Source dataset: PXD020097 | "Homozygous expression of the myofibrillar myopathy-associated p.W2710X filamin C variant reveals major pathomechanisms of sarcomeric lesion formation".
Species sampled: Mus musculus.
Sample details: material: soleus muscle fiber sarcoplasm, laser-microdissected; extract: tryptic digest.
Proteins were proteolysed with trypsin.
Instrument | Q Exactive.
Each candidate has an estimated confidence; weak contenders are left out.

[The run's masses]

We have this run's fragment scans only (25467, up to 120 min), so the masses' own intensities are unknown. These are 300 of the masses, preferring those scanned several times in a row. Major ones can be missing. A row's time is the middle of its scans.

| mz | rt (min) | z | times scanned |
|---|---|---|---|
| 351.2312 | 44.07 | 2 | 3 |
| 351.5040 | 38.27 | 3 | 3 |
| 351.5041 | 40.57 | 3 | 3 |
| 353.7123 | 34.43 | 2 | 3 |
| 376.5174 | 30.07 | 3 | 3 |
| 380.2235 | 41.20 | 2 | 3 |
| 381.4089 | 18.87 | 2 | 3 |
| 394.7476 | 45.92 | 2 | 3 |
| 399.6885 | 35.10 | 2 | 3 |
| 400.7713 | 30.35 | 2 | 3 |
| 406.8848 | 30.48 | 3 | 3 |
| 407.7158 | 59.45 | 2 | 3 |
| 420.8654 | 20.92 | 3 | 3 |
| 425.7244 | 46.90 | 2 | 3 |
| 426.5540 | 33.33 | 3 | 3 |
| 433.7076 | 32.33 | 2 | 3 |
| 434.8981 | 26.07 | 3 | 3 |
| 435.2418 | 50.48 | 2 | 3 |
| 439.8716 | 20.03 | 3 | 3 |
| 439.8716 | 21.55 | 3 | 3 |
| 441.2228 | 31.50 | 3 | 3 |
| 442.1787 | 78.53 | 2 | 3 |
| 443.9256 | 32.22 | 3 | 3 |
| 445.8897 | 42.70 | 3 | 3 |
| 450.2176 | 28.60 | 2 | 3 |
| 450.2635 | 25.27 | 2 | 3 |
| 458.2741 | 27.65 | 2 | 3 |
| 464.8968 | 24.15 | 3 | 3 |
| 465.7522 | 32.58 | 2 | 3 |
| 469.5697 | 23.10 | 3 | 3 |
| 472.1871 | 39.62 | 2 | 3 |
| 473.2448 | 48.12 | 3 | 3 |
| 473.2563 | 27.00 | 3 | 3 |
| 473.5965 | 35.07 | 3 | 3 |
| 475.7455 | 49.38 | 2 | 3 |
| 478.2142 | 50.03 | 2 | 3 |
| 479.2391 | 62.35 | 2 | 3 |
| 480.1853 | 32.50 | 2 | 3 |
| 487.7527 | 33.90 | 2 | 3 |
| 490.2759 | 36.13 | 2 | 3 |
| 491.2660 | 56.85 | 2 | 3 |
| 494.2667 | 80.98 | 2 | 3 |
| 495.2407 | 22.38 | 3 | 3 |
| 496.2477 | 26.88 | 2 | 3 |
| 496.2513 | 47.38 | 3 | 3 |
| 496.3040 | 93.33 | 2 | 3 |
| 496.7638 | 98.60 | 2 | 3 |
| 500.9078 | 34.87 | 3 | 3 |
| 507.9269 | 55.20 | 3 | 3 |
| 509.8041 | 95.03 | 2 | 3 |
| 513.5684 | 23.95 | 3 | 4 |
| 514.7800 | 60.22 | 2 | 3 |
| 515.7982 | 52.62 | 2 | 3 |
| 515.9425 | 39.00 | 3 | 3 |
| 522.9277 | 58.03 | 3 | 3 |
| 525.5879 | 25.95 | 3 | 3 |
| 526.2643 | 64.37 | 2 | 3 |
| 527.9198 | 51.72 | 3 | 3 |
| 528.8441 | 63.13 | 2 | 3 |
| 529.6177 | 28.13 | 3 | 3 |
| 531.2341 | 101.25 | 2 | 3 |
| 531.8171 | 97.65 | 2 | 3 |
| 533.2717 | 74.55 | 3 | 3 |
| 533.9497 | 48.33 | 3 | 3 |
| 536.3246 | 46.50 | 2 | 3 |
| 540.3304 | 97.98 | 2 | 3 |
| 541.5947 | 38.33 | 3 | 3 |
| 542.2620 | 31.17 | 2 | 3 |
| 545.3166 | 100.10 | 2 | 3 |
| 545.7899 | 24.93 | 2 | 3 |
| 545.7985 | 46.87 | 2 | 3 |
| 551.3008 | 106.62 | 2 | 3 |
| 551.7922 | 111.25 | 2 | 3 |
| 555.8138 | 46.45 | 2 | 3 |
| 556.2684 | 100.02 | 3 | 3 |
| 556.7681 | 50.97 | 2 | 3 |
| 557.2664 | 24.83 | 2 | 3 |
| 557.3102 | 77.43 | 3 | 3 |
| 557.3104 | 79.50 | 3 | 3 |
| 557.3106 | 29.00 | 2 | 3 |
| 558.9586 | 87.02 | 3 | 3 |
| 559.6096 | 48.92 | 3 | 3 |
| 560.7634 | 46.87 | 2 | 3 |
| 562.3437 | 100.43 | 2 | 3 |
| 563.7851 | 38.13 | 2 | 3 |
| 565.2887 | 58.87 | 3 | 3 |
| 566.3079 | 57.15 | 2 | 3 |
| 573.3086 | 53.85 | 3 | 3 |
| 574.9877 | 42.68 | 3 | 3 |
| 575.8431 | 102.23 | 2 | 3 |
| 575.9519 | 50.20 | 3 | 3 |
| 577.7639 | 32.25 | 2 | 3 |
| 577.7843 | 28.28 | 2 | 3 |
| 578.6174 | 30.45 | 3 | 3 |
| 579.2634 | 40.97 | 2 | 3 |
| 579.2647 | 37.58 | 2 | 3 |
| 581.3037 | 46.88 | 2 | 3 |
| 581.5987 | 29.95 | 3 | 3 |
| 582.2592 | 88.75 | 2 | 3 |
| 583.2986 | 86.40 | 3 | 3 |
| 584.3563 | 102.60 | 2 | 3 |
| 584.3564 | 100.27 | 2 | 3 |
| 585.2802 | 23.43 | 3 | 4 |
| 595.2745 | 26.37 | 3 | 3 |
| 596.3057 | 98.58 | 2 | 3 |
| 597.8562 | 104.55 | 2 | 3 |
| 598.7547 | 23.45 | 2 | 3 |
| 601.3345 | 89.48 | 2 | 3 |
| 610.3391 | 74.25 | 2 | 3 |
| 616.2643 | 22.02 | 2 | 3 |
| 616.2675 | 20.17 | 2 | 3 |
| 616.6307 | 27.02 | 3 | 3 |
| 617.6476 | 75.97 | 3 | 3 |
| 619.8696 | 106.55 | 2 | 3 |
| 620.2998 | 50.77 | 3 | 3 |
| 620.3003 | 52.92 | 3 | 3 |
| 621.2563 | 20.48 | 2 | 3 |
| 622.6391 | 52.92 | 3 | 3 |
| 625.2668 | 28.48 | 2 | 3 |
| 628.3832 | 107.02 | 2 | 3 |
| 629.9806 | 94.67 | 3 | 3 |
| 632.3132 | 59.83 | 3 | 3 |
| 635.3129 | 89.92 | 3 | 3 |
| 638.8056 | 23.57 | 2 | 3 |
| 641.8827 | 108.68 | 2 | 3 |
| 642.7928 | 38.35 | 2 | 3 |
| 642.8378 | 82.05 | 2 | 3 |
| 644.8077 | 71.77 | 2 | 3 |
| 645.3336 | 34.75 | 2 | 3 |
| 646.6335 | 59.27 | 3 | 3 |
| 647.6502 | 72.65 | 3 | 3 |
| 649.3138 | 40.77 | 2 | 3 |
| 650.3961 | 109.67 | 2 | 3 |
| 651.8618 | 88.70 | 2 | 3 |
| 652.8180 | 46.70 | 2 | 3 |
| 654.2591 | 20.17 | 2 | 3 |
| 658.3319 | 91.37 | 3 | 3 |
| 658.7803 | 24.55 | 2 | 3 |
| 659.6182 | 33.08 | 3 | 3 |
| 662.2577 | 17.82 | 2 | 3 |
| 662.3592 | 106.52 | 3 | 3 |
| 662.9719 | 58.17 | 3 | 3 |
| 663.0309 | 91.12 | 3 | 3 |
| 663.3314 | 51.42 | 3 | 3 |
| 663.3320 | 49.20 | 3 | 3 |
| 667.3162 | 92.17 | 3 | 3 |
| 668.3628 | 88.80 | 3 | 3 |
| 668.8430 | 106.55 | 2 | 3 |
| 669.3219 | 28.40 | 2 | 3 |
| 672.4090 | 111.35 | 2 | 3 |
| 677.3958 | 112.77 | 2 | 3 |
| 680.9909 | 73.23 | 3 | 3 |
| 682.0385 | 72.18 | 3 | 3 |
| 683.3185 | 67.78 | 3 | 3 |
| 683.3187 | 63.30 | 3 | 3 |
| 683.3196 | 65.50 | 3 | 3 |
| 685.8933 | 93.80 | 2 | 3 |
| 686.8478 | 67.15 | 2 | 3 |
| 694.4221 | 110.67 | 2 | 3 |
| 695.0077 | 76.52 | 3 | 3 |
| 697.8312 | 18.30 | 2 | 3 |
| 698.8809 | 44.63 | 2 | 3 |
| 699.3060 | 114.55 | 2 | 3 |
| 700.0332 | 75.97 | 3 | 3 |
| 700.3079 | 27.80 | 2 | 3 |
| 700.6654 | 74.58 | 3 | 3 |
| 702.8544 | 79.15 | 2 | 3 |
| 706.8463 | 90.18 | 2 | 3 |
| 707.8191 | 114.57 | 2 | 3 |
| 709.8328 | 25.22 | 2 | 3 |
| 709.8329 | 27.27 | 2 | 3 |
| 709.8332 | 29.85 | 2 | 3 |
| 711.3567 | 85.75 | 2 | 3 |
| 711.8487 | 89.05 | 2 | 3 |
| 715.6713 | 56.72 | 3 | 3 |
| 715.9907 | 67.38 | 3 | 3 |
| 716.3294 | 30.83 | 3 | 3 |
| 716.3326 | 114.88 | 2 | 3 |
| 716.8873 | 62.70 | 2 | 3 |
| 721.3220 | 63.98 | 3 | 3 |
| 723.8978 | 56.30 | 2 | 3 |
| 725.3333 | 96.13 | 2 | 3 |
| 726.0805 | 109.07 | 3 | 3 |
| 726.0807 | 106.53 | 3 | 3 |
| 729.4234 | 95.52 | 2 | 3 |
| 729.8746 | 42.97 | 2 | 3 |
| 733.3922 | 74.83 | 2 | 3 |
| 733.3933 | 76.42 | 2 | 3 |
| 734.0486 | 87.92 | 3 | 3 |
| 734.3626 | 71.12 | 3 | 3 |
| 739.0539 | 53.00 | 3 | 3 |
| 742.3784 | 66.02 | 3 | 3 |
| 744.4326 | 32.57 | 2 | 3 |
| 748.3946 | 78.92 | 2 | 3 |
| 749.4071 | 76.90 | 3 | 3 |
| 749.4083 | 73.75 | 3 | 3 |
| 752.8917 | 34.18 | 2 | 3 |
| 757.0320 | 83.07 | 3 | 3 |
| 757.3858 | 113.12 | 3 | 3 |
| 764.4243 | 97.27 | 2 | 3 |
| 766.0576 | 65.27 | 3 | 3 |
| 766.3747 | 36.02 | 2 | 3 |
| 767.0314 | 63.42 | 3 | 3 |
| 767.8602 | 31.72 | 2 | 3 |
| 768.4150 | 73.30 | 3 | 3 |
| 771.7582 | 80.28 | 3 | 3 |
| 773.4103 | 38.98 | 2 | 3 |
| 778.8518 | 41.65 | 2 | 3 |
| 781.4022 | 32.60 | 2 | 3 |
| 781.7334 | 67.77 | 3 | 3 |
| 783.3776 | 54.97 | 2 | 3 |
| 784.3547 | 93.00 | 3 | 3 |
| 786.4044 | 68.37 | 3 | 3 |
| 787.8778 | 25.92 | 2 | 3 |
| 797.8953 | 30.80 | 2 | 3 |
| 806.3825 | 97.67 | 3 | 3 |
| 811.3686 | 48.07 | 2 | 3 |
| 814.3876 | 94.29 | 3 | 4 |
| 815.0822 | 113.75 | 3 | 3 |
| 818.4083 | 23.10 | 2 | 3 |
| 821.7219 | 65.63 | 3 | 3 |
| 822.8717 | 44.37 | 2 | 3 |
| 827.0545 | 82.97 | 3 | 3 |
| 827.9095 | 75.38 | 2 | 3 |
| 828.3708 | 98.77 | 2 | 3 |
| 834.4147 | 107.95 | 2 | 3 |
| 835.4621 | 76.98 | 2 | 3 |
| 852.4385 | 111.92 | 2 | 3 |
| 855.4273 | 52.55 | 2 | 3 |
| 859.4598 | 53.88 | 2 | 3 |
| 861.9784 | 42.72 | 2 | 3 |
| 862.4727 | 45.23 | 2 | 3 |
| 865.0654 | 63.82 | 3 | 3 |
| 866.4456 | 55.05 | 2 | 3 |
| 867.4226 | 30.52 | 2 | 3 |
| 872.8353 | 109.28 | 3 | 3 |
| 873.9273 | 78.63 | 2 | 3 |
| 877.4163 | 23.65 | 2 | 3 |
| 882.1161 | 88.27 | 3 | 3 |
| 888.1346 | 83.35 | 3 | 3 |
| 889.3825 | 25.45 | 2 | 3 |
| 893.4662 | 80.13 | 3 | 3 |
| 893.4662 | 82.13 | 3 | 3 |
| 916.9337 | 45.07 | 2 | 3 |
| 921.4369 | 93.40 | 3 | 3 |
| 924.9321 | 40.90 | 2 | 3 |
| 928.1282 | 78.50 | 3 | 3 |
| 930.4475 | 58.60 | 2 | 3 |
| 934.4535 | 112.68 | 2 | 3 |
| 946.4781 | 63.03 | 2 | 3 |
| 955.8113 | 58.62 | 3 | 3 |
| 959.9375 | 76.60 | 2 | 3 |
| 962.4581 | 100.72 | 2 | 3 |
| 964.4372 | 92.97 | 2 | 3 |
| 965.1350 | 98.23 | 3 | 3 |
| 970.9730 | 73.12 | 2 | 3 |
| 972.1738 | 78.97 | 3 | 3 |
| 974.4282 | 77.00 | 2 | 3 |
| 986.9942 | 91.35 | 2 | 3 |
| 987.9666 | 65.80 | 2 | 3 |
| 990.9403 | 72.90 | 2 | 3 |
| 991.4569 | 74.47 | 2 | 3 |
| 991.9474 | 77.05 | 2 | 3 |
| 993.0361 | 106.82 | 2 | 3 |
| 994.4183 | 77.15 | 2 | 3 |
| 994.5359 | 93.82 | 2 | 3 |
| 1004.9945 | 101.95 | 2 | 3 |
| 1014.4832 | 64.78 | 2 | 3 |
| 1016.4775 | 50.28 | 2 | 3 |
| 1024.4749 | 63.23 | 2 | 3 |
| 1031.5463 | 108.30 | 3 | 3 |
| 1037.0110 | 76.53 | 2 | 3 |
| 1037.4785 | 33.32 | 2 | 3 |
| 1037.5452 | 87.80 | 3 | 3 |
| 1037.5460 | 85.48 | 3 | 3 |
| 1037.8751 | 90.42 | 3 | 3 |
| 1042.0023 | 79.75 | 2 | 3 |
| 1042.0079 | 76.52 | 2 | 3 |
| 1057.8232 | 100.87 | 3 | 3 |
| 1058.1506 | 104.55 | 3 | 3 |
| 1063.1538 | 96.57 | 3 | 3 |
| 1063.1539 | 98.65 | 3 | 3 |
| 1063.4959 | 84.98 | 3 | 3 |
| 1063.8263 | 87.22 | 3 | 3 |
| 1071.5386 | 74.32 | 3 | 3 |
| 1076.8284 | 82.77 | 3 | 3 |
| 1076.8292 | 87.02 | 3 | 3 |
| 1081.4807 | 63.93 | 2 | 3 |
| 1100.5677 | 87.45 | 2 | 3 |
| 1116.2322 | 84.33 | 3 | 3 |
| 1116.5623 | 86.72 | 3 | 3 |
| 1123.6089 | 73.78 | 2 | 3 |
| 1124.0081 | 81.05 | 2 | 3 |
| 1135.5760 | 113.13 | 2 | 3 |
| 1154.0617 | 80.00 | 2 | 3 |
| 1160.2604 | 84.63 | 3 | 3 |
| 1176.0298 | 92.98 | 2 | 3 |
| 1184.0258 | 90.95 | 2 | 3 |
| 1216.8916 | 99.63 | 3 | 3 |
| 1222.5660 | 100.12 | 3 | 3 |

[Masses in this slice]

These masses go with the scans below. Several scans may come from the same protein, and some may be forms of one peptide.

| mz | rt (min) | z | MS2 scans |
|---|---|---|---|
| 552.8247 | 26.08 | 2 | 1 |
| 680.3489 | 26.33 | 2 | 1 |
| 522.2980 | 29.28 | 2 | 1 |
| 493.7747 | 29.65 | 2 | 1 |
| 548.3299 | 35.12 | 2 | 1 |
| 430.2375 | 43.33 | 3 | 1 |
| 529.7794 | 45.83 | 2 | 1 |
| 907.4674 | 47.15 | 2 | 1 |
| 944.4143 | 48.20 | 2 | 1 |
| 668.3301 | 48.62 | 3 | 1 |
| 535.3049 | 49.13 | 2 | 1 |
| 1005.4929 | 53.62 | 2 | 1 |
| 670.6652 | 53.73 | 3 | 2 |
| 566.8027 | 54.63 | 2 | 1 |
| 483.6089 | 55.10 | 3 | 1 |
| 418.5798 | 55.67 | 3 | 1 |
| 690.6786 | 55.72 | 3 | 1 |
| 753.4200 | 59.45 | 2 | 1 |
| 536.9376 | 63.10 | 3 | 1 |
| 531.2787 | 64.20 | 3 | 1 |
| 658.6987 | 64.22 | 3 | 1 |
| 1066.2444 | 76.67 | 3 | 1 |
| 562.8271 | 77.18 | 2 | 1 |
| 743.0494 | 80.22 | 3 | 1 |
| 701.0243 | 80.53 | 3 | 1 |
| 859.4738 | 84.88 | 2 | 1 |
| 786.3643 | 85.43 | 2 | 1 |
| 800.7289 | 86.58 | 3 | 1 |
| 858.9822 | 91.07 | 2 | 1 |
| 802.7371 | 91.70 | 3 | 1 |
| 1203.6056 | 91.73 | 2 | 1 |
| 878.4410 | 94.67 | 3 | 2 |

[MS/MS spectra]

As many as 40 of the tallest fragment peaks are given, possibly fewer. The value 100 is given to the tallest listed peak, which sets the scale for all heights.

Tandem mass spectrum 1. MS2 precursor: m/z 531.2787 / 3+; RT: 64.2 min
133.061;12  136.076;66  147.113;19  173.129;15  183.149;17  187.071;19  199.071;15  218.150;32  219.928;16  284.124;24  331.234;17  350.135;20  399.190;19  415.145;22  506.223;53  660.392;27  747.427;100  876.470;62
Ions assigned: 747.427 y7, 136.076 Imm-Y, 876.470 y8, 506.223 b5, 218.150 y2, 660.392 y6, 284.124 int(GEP), 187.071 int(GE), 147.113 y1, 331.234 y3
Hits: {"YGVGEPLESESLIAK": 0.99}
From: Titin (Ttn, A2ASS6)

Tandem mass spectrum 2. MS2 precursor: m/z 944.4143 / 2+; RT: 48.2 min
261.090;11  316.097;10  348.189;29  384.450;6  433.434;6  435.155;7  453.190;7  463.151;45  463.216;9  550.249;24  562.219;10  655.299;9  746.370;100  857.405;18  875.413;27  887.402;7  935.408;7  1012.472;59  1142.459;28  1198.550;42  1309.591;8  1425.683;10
Ions assigned: 746.370 y8, 1012.472 y10, 463.151 b4, 1198.550 y11, 348.189 y4, 1142.459 b9, 875.413 y9, 550.249 y6, 857.405 y9-H2O, 261.090 int(ME), 316.097 b3-H2O, 1425.683 y13, 562.219 b5, 463.216 y5, 655.299 y12-NH3^2, 1309.591 y12-NH3, 453.190 int(WHE), 935.408 precursor-H2O^2, 435.155 a4
Hits: {"DSMEVQWHEPVSDGGSK": 0.99}
From: Titin (Ttn, A2ASS6)

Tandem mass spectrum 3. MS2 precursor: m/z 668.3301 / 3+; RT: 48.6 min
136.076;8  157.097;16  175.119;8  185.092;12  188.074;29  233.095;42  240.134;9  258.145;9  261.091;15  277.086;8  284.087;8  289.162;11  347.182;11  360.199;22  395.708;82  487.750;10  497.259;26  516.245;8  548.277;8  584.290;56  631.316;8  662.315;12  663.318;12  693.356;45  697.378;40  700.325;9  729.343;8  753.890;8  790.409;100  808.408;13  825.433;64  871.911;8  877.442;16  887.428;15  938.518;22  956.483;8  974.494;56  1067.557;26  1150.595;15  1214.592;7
Ions assigned: 790.409 y7, 395.708 y7^2, 974.494 y9, 693.356 y6, 877.442 y8, 157.097 int(PS-CO), 185.092 int(PS), 347.182 y6^2, 487.750 y9^2, 258.145 b3, 240.134 b3-H2O, 700.325 b8, 516.245 int(PPSAY), 136.076 Imm-Y, 956.483 y9-H2O
Hits: {"VSAENAAGLSEPSPPSAYQK": 0.90}
From: Titin (Ttn, A2ASS6)
Apparently also in the isolation window: MEGDLNEM(ox)EIQLSHANR [z=3] - 175.119 y1, 261.091 b2, 289.162 y2, 360.199 y3, 497.259 y4, 584.290 y5, 697.378 y6, 825.433 y7, 938.518 y8, 1067.557 y9, 1214.592 y10

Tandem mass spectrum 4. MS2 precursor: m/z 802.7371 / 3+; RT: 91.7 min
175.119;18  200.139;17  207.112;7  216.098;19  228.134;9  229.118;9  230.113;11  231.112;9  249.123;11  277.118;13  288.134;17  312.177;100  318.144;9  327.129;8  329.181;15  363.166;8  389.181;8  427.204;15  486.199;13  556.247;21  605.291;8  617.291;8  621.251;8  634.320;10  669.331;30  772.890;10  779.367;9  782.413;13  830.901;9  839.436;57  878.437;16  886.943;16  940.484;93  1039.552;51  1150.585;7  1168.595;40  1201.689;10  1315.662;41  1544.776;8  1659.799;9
Ions assigned: 312.177 y2, 940.484 y8, 839.436 y7, 1039.552 y9, 1315.662 y11, 1168.595 y10, 669.331 y5, 556.247 y4, 216.098 int(TN), 175.119 y1, 288.134 b3-H2O, 200.139 int(NI-CO), 878.437 y15-NH3^2, 886.943 y15^2, 427.204 y3, 329.181 int(TNI), 782.413 y6, 277.118 int(FE), 249.123 int(FT), 230.113 int(TQ), 772.890 y13^2, 634.320 b6, 1659.799 y14, 229.118 int(ID), 228.134 int(NI), 231.112 int(FT-H2O), 363.166 int(FTN), 389.181 b4-H2O, 617.291 b6-NH3, 1544.776 y13, 1150.585 y10-H2O
Hits: {"ASFTNIIDTQFEVTGLLEDHR": 0.99}
From: Titin (Ttn, A2ASS6)

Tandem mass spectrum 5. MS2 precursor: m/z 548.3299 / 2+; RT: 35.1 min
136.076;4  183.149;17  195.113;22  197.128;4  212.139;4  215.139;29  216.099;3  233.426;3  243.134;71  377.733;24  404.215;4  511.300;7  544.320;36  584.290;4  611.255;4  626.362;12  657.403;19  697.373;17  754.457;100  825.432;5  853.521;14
Ions assigned: 754.457 y7, 243.134 b2, 544.320 y5, 215.139 a2, 377.733 y7^2, 657.403 y6, 853.521 y8, 511.300 int(PISGR), 197.128 int(VP)
Hits: {"IEVPISGRPK": 0.90}
From: Titin (Ttn, A2ASS6)

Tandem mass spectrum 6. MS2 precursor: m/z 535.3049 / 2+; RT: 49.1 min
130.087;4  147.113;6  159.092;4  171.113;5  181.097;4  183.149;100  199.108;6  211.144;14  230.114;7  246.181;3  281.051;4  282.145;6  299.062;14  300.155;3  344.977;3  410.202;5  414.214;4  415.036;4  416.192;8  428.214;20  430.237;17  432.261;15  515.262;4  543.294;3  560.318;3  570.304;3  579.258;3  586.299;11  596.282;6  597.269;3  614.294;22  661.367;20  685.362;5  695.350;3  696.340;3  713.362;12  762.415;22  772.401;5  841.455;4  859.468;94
Ions assigned: 183.149 a2, 859.468 y7, 762.415 y6, 614.294 int(PTTQW), 428.214 int(PTTQ), 661.367 y5, 430.237 y7^2, 432.261 y3, 211.144 b2, 713.362 int(PTTQWV), 416.192 int(TQW), 230.114 int(TQ), 282.145 int(PTT-H2O), 147.113 y1, 199.108 int(PT), 171.113 int(PT-CO), 414.214 int(QWV), 130.087 y1-NH3, 841.455 y7-H2O, 181.097 int(PT-H2O), 159.092 Imm-W, 515.262 int(TQWV), 560.318 y4, 300.155 int(PTT), 543.294 y4-NH3, 246.181 y2
Hits: {"PIPTTQWVK": 0.99}
From: Titin (Ttn, A2ASS6)

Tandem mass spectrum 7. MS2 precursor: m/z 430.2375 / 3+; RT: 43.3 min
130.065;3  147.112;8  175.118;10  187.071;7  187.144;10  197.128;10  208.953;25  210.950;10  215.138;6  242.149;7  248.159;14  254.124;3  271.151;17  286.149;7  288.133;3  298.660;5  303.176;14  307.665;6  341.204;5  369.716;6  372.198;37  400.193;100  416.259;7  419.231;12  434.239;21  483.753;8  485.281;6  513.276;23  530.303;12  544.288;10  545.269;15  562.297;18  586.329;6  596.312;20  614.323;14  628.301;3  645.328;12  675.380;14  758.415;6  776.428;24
Ions assigned: 400.193 b3, 372.198 a3, 776.428 y6, 513.276 b4, 434.239 y3, 596.312 b5-H2O, 562.297 y4, 271.151 b2, 545.269 y4-NH3, 614.323 b5, 675.380 y5, 248.159 y2, 419.231 b7-H2O^2, 187.144 int(IT-CO), 544.288 y4-H2O, 197.128 int(IT-H2O), 147.112 y1, 242.149 int(LQ), 215.138 int(IT), 485.281 a4, 586.329 a5, 307.665 b5^2, 758.415 y6-H2O, 298.660 b5-H2O^2, 254.124 b2-NH3, 288.133 int(WT)
Hits: {"RNEITLQWTK": 0.99}
From: Titin (Ttn, A2ASS6)

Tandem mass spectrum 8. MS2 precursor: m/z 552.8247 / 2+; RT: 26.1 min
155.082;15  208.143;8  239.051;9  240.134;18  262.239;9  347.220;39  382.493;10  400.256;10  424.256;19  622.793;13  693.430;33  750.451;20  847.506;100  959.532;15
Ions assigned: 847.506 y9, 347.220 y7^2, 693.430 y7, 750.451 y8, 424.256 y9^2, 240.134 b2-H2O, 155.082 int(PG), 400.256 y4
Hits: {"EKPGPPVGPVK": 0.90}
From: Titin (Ttn, A2ASS6)

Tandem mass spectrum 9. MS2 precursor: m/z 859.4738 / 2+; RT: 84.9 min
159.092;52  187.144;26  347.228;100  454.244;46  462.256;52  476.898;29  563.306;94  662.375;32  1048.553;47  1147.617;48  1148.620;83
Ions assigned: 347.228 y3, 563.306 y5, 159.092 Imm-W, 462.256 y4, 1147.617 y11, 1048.553 y10, 454.244 b4-H2O, 662.375 y6
Hits: {"LAWTVVASEVVTN(deam)SLK": 0.90}
From: Titin (Ttn, A2ASS6)

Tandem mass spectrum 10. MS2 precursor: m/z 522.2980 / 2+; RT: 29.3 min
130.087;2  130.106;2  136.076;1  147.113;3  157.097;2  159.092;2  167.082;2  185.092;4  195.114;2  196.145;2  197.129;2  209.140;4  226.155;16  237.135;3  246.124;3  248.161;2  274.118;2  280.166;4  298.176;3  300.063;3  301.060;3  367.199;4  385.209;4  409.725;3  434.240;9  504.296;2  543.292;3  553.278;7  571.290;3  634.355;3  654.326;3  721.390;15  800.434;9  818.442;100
Ions assigned: 818.442 y7, 226.155 b2, 721.390 y6, 434.240 y3, 800.434 y7-H2O, 385.209 int(PSIS), 280.166 int(PSI-H2O), 185.092 int(PS), 634.355 y5, 571.290 int(PSISW), 409.725 y7^2, 246.124 int(SW-CO), 298.176 int(PSI), 147.113 y1, 248.161 y2, 130.087 y1-NH3, 274.118 int(SW), 159.092 Imm-W, 157.097 int(PS-CO), 167.082 int(PS-H2O)
Hits: {"PKPSISWTK": 0.99}
From: Titin (Ttn, A2ASS6)

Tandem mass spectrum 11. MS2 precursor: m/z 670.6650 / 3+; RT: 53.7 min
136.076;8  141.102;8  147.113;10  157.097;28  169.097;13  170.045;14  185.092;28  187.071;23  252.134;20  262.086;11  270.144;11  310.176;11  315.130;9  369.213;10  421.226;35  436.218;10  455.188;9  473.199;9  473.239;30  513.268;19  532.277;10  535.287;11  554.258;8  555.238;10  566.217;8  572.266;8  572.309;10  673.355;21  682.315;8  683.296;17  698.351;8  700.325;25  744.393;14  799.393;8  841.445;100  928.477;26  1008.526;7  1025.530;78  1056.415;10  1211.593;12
Ions assigned: 841.445 y7, 1025.530 y9, 421.226 y7^2, 473.239 y3, 185.092 int(PS), 157.097 int(GV), 928.477 y8, 700.325 b8, 187.071 int(GE), 673.355 y5, 252.134 int(PAT-H2O), 513.268 y9^2, 683.296 b8-NH3, 744.393 y6, 169.097 b2-H2O, 1211.593 y11, 270.144 int(PAT), 310.176 y2, 147.113 y1, 532.277 int(PATVY), 555.238 b6-NH3, 369.213 int(PATV), 572.309 y4, 315.130 int(AEN), 682.315 b8-H2O, 554.258 b6-H2O, 799.393 b9, 136.076 Imm-Y, 572.266 b6
Hits: {"VSAENAAGVGEPSPATVYYK": 0.99}
From: Titin (Ttn, A2ASS6)

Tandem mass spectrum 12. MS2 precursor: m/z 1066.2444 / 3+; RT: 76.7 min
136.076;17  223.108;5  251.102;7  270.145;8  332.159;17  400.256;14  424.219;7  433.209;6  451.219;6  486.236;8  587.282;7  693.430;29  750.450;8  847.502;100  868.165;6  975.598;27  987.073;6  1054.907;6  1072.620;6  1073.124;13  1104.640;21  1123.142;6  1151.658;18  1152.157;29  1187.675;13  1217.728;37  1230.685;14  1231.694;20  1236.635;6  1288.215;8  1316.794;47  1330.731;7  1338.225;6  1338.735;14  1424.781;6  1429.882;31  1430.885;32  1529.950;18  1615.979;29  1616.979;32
Against scan 8, the neutral mass is about 2092.08 Da heavier. Shared peaks include that scan's y4, y7, y8 and y9.
Ions assigned: 847.502 y9, 1316.794 y13, 1217.728 y12, 1616.979 y16+i, 1430.885 y14+i, 1429.882 y14, 1615.979 y16, 1152.157 y23^2+i, 693.430 y7, 975.598 y10, 1104.640 y11, 1151.658 y23^2, 332.159 b3-H2O, 136.076 Imm-Y, 1230.685 y25^2, 400.256 y4, 1338.735 y27^2+i, 1073.124 y21^2+i, 750.450 y8, 251.102 b2, 1123.142 y22^2, 1338.225 y27^2, 451.219 b4, 433.209 b4-H2O, 1072.620 y21^2, 223.108 a2
Hits: {"YSVTATNSAGTATENLSVIVLEKPGPPVGPVK": 0.99}
From: Titin (Ttn, A2ASS6)

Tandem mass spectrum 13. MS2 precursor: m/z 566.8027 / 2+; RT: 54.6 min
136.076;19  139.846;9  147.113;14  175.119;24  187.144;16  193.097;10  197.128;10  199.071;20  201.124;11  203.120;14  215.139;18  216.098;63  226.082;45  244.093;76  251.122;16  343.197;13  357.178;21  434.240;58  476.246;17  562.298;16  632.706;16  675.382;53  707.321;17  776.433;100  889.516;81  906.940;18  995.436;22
Compared with scan 7, this peptide measures about 156.10 Da lighter. The peaks in common include that scan's y1, y3, y4, y5 and y6. Shifted by that mass: scan 7's b3 to 244.093 (b2 here), b4 to 357.178 (b3 here).
Ions assigned: 776.433 y6, 889.516 y7, 244.093 b2, 216.098 a2, 434.240 y3, 675.382 y5, 226.082 b2-H2O, 357.178 b3, 215.139 int(IT), 187.144 int(IT-CO), 562.298 y4, 147.113 y1, 343.197 int(TLQ), 197.128 int(IT-H2O)
Hits: {"NEITLQWTK": 0.99}
From: Titin (Ttn, A2ASS6)

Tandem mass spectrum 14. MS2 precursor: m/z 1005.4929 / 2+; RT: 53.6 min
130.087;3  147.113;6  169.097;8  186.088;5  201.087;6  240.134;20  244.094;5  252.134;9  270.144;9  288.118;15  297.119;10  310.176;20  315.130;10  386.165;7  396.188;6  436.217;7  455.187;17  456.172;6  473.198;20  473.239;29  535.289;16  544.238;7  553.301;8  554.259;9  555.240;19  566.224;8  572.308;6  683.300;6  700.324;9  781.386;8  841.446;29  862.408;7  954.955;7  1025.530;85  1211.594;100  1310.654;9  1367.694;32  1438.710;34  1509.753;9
The same neutral mass as scan 11, in a different charge state and at about the same time. Recurring here: scan 11's b8, y1, y2, y3, y4, y7, y9 and y11.
Ions assigned: 1211.594 y11, 1025.530 y9, 1438.710 y14, 1367.694 y13, 473.239 y3, 841.446 y7, 240.134 b3-H2O, 310.176 y2, 555.240 b6-NH3, 288.118 int(SAE), 315.130 int(AEN), 297.119 int(AEN-H2O), 252.134 int(PAT-H2O), 1509.753 y15, 1310.654 y12, 270.144 int(PAT), 554.259 b6-H2O, 700.324 b8, 781.386 b9-H2O, 553.301 int(PSPATV), 169.097 b2-H2O, 386.165 int(AENA), 683.300 b8-NH3, 572.308 y4, 201.087 int(AE), 147.113 y1, 186.088 int(NA), 244.094 int(EN), 130.087 y1-NH3
Hits: {"VSAENAAGVGEPSPATVYYK": 0.99}
From: Titin (Ttn, A2ASS6)

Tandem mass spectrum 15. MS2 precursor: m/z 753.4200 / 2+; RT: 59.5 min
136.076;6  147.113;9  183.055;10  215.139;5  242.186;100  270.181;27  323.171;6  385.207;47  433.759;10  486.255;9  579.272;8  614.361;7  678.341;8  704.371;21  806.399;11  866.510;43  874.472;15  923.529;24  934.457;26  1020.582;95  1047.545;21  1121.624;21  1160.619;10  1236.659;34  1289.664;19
Ions assigned: 242.186 a2, 1020.582 y10, 385.207 b3, 866.510 y8, 1236.659 y12, 270.181 b2, 923.529 y9, 1121.624 y11, 433.759 y8^2, 486.255 b4, 147.113 y1, 323.171 int(PPQ)
Hits: {"(cam)-VLDTPGPPQNLAVK": 0.35}
From: Titin (Ttn, A2ASS6), if the peptide is right

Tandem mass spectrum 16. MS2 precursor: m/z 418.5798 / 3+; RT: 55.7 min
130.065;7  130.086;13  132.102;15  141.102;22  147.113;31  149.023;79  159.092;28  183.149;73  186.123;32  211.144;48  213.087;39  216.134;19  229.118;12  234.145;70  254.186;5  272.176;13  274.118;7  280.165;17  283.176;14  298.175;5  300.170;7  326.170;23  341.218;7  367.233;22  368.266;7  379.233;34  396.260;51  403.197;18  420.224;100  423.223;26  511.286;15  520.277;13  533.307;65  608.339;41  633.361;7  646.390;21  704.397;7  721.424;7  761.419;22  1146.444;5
Ions assigned: 420.224 y3, 183.149 int(PI-CO), 234.145 y2, 533.307 y4, 396.260 b4, 211.144 int(PI), 608.339 b6, 213.087 int(PD), 379.233 b4-NH3, 186.123 b2, 147.113 y1, 159.092 Imm-W, 423.223 int(PIPD), 326.170 int(IPD), 761.419 y6, 646.390 y5, 216.134 y2-H2O, 403.197 y3-NH3, 283.176 b3, 272.176 int(IW-CO), 130.086 y1-NH3, 229.118 int(DI), 368.266 a4, 704.397 b7-NH3, 721.424 b7, 300.170 int(IW), 274.118 int(WS)
Hits: {"GKPIPDIIWSK": 0.99}
From: Titin (Ttn, A2ASS6)

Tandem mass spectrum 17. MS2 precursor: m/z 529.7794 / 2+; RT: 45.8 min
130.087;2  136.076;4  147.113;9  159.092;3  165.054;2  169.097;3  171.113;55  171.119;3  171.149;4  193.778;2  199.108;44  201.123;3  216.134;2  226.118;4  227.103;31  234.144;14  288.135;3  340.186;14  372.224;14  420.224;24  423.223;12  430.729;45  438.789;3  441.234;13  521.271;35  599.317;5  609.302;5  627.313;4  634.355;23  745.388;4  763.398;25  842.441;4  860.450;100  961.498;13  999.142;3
Ions assigned: 860.450 y7, 171.113 a2, 430.729 y7^2, 199.108 b2, 521.271 y4, 227.103 int(PE), 763.398 y6, 420.224 y3, 634.355 y5, 340.186 int(PEI), 234.144 y2, 441.234 int(TPEI), 961.498 y8, 147.113 y1, 627.313 int(PEITW), 745.388 y6-H2O, 842.441 y7-H2O, 159.092 Imm-W, 288.135 int(TW), 216.134 y2-H2O, 130.087 y1-NH3
Hits: {"PTPEITWSK": 0.99}
From: Titin (Ttn, A2ASS6)

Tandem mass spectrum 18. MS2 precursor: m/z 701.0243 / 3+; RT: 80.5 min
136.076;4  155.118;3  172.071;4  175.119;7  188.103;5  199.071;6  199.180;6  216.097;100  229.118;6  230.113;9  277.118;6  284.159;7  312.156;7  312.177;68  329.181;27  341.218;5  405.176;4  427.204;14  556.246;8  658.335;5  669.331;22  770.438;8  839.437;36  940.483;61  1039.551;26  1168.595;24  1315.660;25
Against scan 4, this peptide measures about 305.14 Da lighter. Recurring here: that scan's y3, y4, y5, y7, y8, y9, y10 and y11. Moved by the same mass: that scan's b6 to 329.181 (b3 here).
Ions assigned: 216.097 b2, 312.177 y2, 940.483 y8, 839.437 y7, 329.181 b3, 1039.551 y9, 1315.660 y11, 1168.595 y10, 669.331 y5, 427.204 y3, 230.113 int(TQ), 556.246 y4, 312.156 b3-NH3, 175.119 y1, 277.118 int(FE), 199.071 b2-NH3, 229.118 int(ID), 188.103 a2, 658.335 b6, 341.218 int(NII), 405.176 int(QFE)
Hits: {"TNIIDTQFEVTGLLEDHR": 0.99}
From: Titin (Ttn, A2ASS6)

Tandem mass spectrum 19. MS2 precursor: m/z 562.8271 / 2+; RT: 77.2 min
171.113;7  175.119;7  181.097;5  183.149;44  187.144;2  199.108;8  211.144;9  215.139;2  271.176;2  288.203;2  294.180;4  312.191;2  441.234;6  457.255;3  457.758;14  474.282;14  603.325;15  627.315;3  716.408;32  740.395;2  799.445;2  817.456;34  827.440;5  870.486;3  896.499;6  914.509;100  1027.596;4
Ions assigned: 914.509 y7, 183.149 a2, 817.456 y6, 716.408 y5, 603.325 y4, 474.282 y3, 457.758 y7^2, 211.144 b2, 199.108 int(PT), 171.113 int(PT-CO), 175.119 y1, 896.499 y7-H2O, 441.234 int(PTIE), 181.097 int(PT-H2O), 294.180 int(LPT-H2O), 1027.596 y8, 627.315 int(PTIEW), 457.255 y3-NH3, 271.176 y2-NH3, 187.144 int(TI-CO), 740.395 int(PTIEWL), 799.445 y6-H2O, 288.203 y2, 312.191 int(LPT), 215.139 int(TI)
Hits: {"PLPTIEWLR": 0.99}
From: Titin (Ttn, A2ASS6)

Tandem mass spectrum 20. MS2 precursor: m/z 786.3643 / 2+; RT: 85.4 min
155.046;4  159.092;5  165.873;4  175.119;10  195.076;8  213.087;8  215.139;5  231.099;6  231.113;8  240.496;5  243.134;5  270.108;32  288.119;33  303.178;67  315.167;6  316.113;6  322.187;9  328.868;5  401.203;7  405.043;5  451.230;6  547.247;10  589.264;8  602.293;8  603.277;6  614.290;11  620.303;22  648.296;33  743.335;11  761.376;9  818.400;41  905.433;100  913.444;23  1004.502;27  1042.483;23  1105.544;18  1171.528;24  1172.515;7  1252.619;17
Ions assigned: 288.119 b3, 270.108 b3-H2O, 1171.528 y9, 1042.483 y8, 913.444 y7, 743.335 y5, 614.290 y4, 175.119 y1, 322.187 y2, 213.087 b2-H2O, 401.203 b4, 316.113 int(EEG), 451.230 y3, 231.099 b2
Hits: {"(fo)-TTGLEEGIEYEFR": 0.80, "T(fo)TGLEEGIEYEFR": 0.05, "TT(fo)GLEEGIEYEFR": 0.05}
From: Titin (Ttn, A2ASS6)

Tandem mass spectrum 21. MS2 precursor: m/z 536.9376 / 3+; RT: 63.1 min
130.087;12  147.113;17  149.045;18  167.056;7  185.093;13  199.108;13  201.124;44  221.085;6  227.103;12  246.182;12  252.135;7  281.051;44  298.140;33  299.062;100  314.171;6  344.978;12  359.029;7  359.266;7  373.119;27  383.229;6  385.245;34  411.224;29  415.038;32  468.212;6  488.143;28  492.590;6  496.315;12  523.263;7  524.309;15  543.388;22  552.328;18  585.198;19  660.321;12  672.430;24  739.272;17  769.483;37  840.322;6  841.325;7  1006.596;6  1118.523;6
Ions assigned: 769.483 y7, 385.245 y7^2, 298.140 int(PEA), 411.224 int(PEAI), 488.143 b4, 373.119 b3, 672.430 y6, 543.388 y5, 585.198 b5, 552.328 y11-H2O^2, 739.272 b7, 147.113 y1, 524.309 int(PEAII), 185.093 a2, 199.108 int(TP), 130.087 y1-NH3, 246.182 y2, 227.103 int(PE), 359.266 y3, 252.135 int(PPG), 314.171 int(EAI), 840.322 b8, 1006.596 y10-H2O
Hits: {"DPC(cam)DPPGTPEAIIVK": 0.99}
From: Titin (Ttn, A2ASS6)

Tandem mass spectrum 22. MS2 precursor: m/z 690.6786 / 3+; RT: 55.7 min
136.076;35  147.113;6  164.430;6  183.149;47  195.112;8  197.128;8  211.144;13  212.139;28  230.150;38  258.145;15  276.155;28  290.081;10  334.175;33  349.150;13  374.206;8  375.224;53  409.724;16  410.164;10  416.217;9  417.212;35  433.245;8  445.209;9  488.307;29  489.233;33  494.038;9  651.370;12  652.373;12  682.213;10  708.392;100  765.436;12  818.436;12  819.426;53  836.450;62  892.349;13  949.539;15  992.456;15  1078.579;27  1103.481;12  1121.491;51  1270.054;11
Ions assigned: 708.392 y6, 836.450 y7, 819.426 y7-NH3, 375.224 y3, 1121.491 b10, 183.149 int(PI-CO), 230.150 b2, 136.076 Imm-Y, 489.233 int(PIYD), 334.175 int(GYI), 488.307 y4, 276.155 y2, 212.139 b2-H2O, 1078.579 y9, 409.724 y7-H2O^2, 949.539 y8, 992.456 b9, 258.145 y2-H2O, 211.144 int(PI), 349.150 int(QGY), 818.436 y7-H2O, 651.370 y5, 1103.481 b10-H2O, 290.081 int(C(cam)E), 433.245 int(GYIV), 374.206 int(PIY), 147.113 y1
Hits: {"TKPIYDGGC(cam)EIQGYIVEK": 0.99}
From: Titin (Ttn, A2ASS6)

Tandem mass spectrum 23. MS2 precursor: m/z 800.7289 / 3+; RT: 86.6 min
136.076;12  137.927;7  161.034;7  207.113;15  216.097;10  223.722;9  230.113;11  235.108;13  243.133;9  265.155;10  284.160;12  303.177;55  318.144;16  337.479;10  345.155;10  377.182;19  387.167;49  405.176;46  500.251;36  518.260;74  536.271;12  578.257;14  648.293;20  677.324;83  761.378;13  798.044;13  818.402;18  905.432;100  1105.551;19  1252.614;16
Ions assigned: 905.432 y8, 677.324 b6, 303.177 y2, 648.293 y5, 377.182 int(TQF), 1105.551 y10, 818.402 y7, 1252.614 y11, 207.113 int(SF-CO), 578.257 b5, 761.378 y6, 235.108 int(SF), 230.113 int(TQ), 345.155 b3-H2O, 216.097 b2, 243.133 int(IE)
Hits: {"(cam)-ASFTNVIETQFTVSGLTEDQR": 0.70}
From: Titin (Ttn, A2ASS6), if the peptide is right

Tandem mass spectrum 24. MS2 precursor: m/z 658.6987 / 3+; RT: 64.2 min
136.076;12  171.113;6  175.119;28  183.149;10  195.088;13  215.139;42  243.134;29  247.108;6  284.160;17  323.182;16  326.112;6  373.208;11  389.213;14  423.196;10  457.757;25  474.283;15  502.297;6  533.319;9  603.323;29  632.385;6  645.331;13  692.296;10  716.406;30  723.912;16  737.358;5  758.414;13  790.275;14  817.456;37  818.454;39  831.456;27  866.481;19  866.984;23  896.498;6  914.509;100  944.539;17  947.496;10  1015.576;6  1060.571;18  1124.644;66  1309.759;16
Compared with scan 19, the neutral mass is about 849.43 Da heavier. Shared peaks include scan 19's y1, y3, y4, y5, y6, y7 and y7^2. Moved by the same mass: scan 19's b2 to 1060.571 (b10 here).
Ions assigned: 914.509 y7, 1124.644 y9, 215.139 a2, 818.454 y6+i, 817.456 y6, 716.406 y5, 243.134 b2, 603.323 y4, 175.119 y1, 457.757 y7^2, 866.984 y15^2+i, 866.481 y15^2, 1060.571 b10, 723.912 y12^2, 323.182 int(HGK), 1309.759 y11, 474.283 y3, 195.088 int(HG), 423.196 int(ADVH), 947.496 b9, 896.498 y7-H2O
Hits: {"LEADVHGKPLPTIEWLR": 0.99}
From: Titin (Ttn, A2ASS6)
Apparently also in the isolation window: TSIAIDTIINQK [z=2] - 373.208 b4, 389.213 y3, 502.297 y4, 831.456 y7, 944.539 y8, 1015.576 y9

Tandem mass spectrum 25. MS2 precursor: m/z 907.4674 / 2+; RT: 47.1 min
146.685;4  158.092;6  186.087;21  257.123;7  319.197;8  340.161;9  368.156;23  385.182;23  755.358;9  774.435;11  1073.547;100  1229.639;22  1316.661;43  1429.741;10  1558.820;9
Ions assigned: 1073.547 y11, 1316.661 y13, 368.156 b5-NH3, 385.182 b5, 1229.639 y12, 186.087 b2, 774.435 y8, 1429.741 y14, 319.197 y3, 257.123 b3, 158.092 a2
Hits: {"NAAGAISK(fo)PSDSTGPITAK": 0.40}
From: Titin (Ttn, A2ASS6), if the peptide is right

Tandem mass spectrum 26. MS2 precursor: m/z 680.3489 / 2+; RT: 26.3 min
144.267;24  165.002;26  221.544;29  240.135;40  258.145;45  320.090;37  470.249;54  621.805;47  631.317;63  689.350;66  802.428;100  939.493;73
Ions assigned: 802.428 y6, 939.493 y7, 689.350 y5, 470.249 y7^2, 621.805 y10-H2O^2, 258.145 b3, 240.135 b3-H2O
Hits: {"VTGYHLEQK(fo)EK": 0.25, "VTGYHLEQKEK(fo)": 0.15}
From: Titin (Ttn, A2ASS6), if the peptide is right

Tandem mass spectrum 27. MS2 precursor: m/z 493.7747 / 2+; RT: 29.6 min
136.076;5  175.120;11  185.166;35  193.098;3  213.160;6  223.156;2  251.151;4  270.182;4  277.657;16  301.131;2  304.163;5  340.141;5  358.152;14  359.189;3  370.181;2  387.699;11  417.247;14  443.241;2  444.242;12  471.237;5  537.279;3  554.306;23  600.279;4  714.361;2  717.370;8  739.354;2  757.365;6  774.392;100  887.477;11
Ions assigned: 774.392 y6, 185.166 a2, 554.306 y4, 277.657 y4^2, 417.247 y3, 358.152 int(GYH), 444.242 y7^2, 175.120 y1, 887.477 y7, 387.699 y6^2, 717.370 y5, 213.160 b2, 757.365 y6-NH3, 471.237 int(IGYH), 136.076 Imm-Y, 304.163 y2, 270.182 b3, 251.151 int(HL), 359.189 y5^2, 537.279 y4-NH3, 223.156 int(HL-CO), 301.131 int(YH)
Hits: {"VIGYHLER": 0.99}
From: Titin (Ttn, A2ASS6)

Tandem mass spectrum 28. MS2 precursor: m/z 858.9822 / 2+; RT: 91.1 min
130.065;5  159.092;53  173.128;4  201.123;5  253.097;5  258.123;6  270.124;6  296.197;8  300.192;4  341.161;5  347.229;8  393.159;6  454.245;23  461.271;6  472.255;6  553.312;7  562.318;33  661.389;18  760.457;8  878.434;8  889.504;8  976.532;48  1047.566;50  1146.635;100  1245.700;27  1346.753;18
Relative to scan 9, this peptide measures about 0.98 Da lighter. Shared peaks include scan 9's y3. Shifted by that mass: that scan's y4 to 461.271, y5 to 562.318, y6 to 661.389, y10 to 1047.566, y11 to 1146.635.
Ions assigned: 1146.635 y11, 159.092 Imm-W, 1047.566 y10, 976.532 y9, 562.318 y5, 1245.700 y12, 454.245 b4-H2O, 1346.753 y13, 661.389 y6, 760.457 y7, 347.229 y3, 889.504 y8, 553.312 b5-H2O, 472.255 b4, 258.123 int(AW), 461.271 y4, 201.123 int(TV), 300.192 int(TVV), 173.128 int(TV-CO)
Hits: {"LAWTVVASEVVTNSLK": 0.99}
From: Titin (Ttn, A2ASS6)

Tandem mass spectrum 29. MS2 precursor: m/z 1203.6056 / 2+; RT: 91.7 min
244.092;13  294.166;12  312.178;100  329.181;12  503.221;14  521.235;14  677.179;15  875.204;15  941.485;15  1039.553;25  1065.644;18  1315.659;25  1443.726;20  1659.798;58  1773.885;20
Same neutral mass as scan 4, at another charge and at about the same time. Recurring here: that scan's y2, y9, y11 and y14.
Ions assigned: 312.178 y2, 1659.798 y14, 1315.659 y11, 1039.553 y9, 1443.726 y12, 503.221 b5-H2O, 521.235 b5, 329.181 int(TNI), 294.166 y2-H2O
Hits: {"ASFTNIIDTQFEVTGLLEDHR": 0.90}
From: Titin (Ttn, A2ASS6)

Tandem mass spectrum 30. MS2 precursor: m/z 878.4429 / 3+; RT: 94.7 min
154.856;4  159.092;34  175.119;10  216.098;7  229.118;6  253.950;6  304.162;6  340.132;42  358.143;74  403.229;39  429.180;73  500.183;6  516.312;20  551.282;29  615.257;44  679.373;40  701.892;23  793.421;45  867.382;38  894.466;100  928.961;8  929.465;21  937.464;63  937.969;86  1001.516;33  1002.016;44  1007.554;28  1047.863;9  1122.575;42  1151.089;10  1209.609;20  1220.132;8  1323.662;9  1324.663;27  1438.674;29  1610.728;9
Ions assigned: 894.466 y7, 937.969 y17^2+i, 937.464 y17^2, 793.421 y6, 1002.016 y18^2+i, 1122.575 y9, 679.373 y5, 403.229 y3, 159.092 Imm-W, 1001.516 y18^2, 1438.674 y13, 551.282 int(PPLQD), 1007.554 y8, 1209.609 y10, 516.312 y4, 175.119 y1, 1323.662 y12, 928.961 y17-NH3^2, 216.098 int(TN), 304.162 y2, 229.118 int(DI)
Hits: {"C(cam)TLAWKPPLQDGGSDITNYIVER": 0.99}
From: Titin (Ttn, A2ASS6)

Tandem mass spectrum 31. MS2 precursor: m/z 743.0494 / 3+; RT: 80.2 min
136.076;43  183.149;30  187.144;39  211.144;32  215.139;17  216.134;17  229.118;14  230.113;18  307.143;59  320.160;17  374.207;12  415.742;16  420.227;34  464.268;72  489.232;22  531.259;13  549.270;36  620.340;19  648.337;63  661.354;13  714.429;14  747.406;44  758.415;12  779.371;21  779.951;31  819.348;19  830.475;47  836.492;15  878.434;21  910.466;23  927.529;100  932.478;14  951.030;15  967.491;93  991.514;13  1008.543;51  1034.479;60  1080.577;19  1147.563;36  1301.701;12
Ions assigned: 967.491 y8, 648.337 y5, 1034.479 b10, 307.143 y2, 747.406 y6, 136.076 Imm-Y, 549.270 y4, 1147.563 b11, 420.227 y3, 211.144 int(PI), 183.149 int(PI-CO), 910.466 y7, 489.232 int(PIYD), 1080.577 y9, 320.160 int(GYV), 216.134 b2, 229.118 int(VE), 531.259 y4-H2O, 374.207 y6^2
Hits: {"SKPIYDGGSEILGYVVEIC(cam)K": 0.99}
From: Titin (Ttn, A2ASS6)

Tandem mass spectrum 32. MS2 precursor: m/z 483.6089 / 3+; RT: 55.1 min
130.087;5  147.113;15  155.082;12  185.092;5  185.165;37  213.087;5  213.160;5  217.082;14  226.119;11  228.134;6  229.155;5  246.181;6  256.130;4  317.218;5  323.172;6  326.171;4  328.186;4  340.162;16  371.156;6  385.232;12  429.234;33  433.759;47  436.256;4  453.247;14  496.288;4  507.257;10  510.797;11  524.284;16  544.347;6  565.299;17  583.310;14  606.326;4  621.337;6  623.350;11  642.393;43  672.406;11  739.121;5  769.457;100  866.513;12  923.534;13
Ions assigned: 769.457 y7, 433.759 y8^2, 185.165 a2, 429.234 b4, 565.299 b6-H2O, 524.284 int(PQNLA), 340.162 int(PQN), 147.113 y1, 583.310 b6, 217.082 int(DT), 453.247 int(PQNL), 923.534 y9, 155.082 int(PG), 385.232 y7^2, 866.513 y8, 623.350 int(PQNLAV), 226.119 int(PQ), 510.797 y10^2, 672.406 y6, 246.181 y2, 228.134 int(NL), 371.156 int(DTPG), 621.337 int(PPQNLA), 323.172 int(PPQ), 544.347 y5, 213.160 b2, 130.087 y1-NH3, 317.218 y3, 229.155 y2-NH3, 256.130 int(TPG), 328.186 b3
Hits: {"VLDTPGPPQNLAVK": 0.99}
From: Titin (Ttn, A2ASS6)

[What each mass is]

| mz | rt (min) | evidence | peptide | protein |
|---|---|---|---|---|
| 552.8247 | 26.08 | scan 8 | EKPGPPVGPVK | Ttn |
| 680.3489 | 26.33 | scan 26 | VTGYHLEQK(fo)EK (only a guess) | Ttn, if the peptide is right |
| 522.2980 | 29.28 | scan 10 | PKPSISWTK | Ttn |
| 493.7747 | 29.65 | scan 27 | VIGYHLER | Ttn |
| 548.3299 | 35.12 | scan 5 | IEVPISGRPK | Ttn |
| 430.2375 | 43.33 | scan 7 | RNEITLQWTK | Ttn |
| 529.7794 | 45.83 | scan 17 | PTPEITWSK | Ttn |
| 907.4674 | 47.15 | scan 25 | NAAGAISK(fo)PSDSTGPITAK (only a guess) | Ttn, if the peptide is right |
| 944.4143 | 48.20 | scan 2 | DSMEVQWHEPVSDGGSK | Ttn |
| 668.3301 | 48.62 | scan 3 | VSAENAAGLSEPSPPSAYQK | Ttn |
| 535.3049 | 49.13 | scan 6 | PIPTTQWVK | Ttn |
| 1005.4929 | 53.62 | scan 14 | VSAENAAGVGEPSPATVYYK | Ttn |
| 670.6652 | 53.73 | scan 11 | VSAENAAGVGEPSPATVYYK | Ttn |
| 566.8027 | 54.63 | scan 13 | NEITLQWTK | Ttn |
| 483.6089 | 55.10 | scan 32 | VLDTPGPPQNLAVK | Ttn |
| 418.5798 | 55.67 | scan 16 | GKPIPDIIWSK | Ttn |
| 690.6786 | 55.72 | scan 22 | TKPIYDGGC(cam)EIQGYIVEK | Ttn |
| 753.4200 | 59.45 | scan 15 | (cam)-VLDTPGPPQNLAVK (only a guess) | Ttn, if the peptide is right |
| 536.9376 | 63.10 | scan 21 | DPC(cam)DPPGTPEAIIVK | Ttn |
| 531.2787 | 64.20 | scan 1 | YGVGEPLESESLIAK | Ttn |
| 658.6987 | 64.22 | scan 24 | LEADVHGKPLPTIEWLR | Ttn |
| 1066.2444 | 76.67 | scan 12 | YSVTATNSAGTATENLSVIVLEKPGPPVGPVK | Ttn |
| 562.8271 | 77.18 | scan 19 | PLPTIEWLR | Ttn |
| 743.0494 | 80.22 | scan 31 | SKPIYDGGSEILGYVVEIC(cam)K | Ttn |
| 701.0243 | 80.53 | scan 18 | TNIIDTQFEVTGLLEDHR | Ttn |
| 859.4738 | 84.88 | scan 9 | LAWTVVASEVVTN(deam)SLK | Ttn |
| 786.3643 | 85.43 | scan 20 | (fo)-TTGLEEGIEYEFR (site uncertain) | Ttn |
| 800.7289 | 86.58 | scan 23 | (cam)-ASFTNVIETQFTVSGLTEDQR (uncertain) | Ttn, if the peptide is right |
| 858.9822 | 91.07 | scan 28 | LAWTVVASEVVTNSLK | Ttn |
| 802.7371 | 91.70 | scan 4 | ASFTNIIDTQFEVTGLLEDHR | Ttn |
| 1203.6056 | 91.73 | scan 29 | ASFTNIIDTQFEVTGLLEDHR | Ttn |
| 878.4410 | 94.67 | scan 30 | C(cam)TLAWKPPLQDGGSDITNYIVER | Ttn |

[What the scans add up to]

- Scans 1, 2, 3, 4, 5, 6, 7, 8, 9, 10, 11, 12, 13, 14, 16, 17, 18, 19, 20, 21, 22, 24, 27, 28, 29, 30, 31 and 32: 25 peptides of Titin (Ttn, A2ASS6). These scans cover residues 24144-24168, 24191-24203, 24277-24297, 24360-24368, 24443-24465, 24506-24520, 24600-24619, 24648-24665, 25038-25054, 25308-25332, 25434-25450, 25553-25568, 25682-25701, 25730-25749, 25841-25849, 25901-25914, 26171-26202 and 26522-26532 of its 35213 residues. Scans 15, 23, 25 and 26 may belong here too.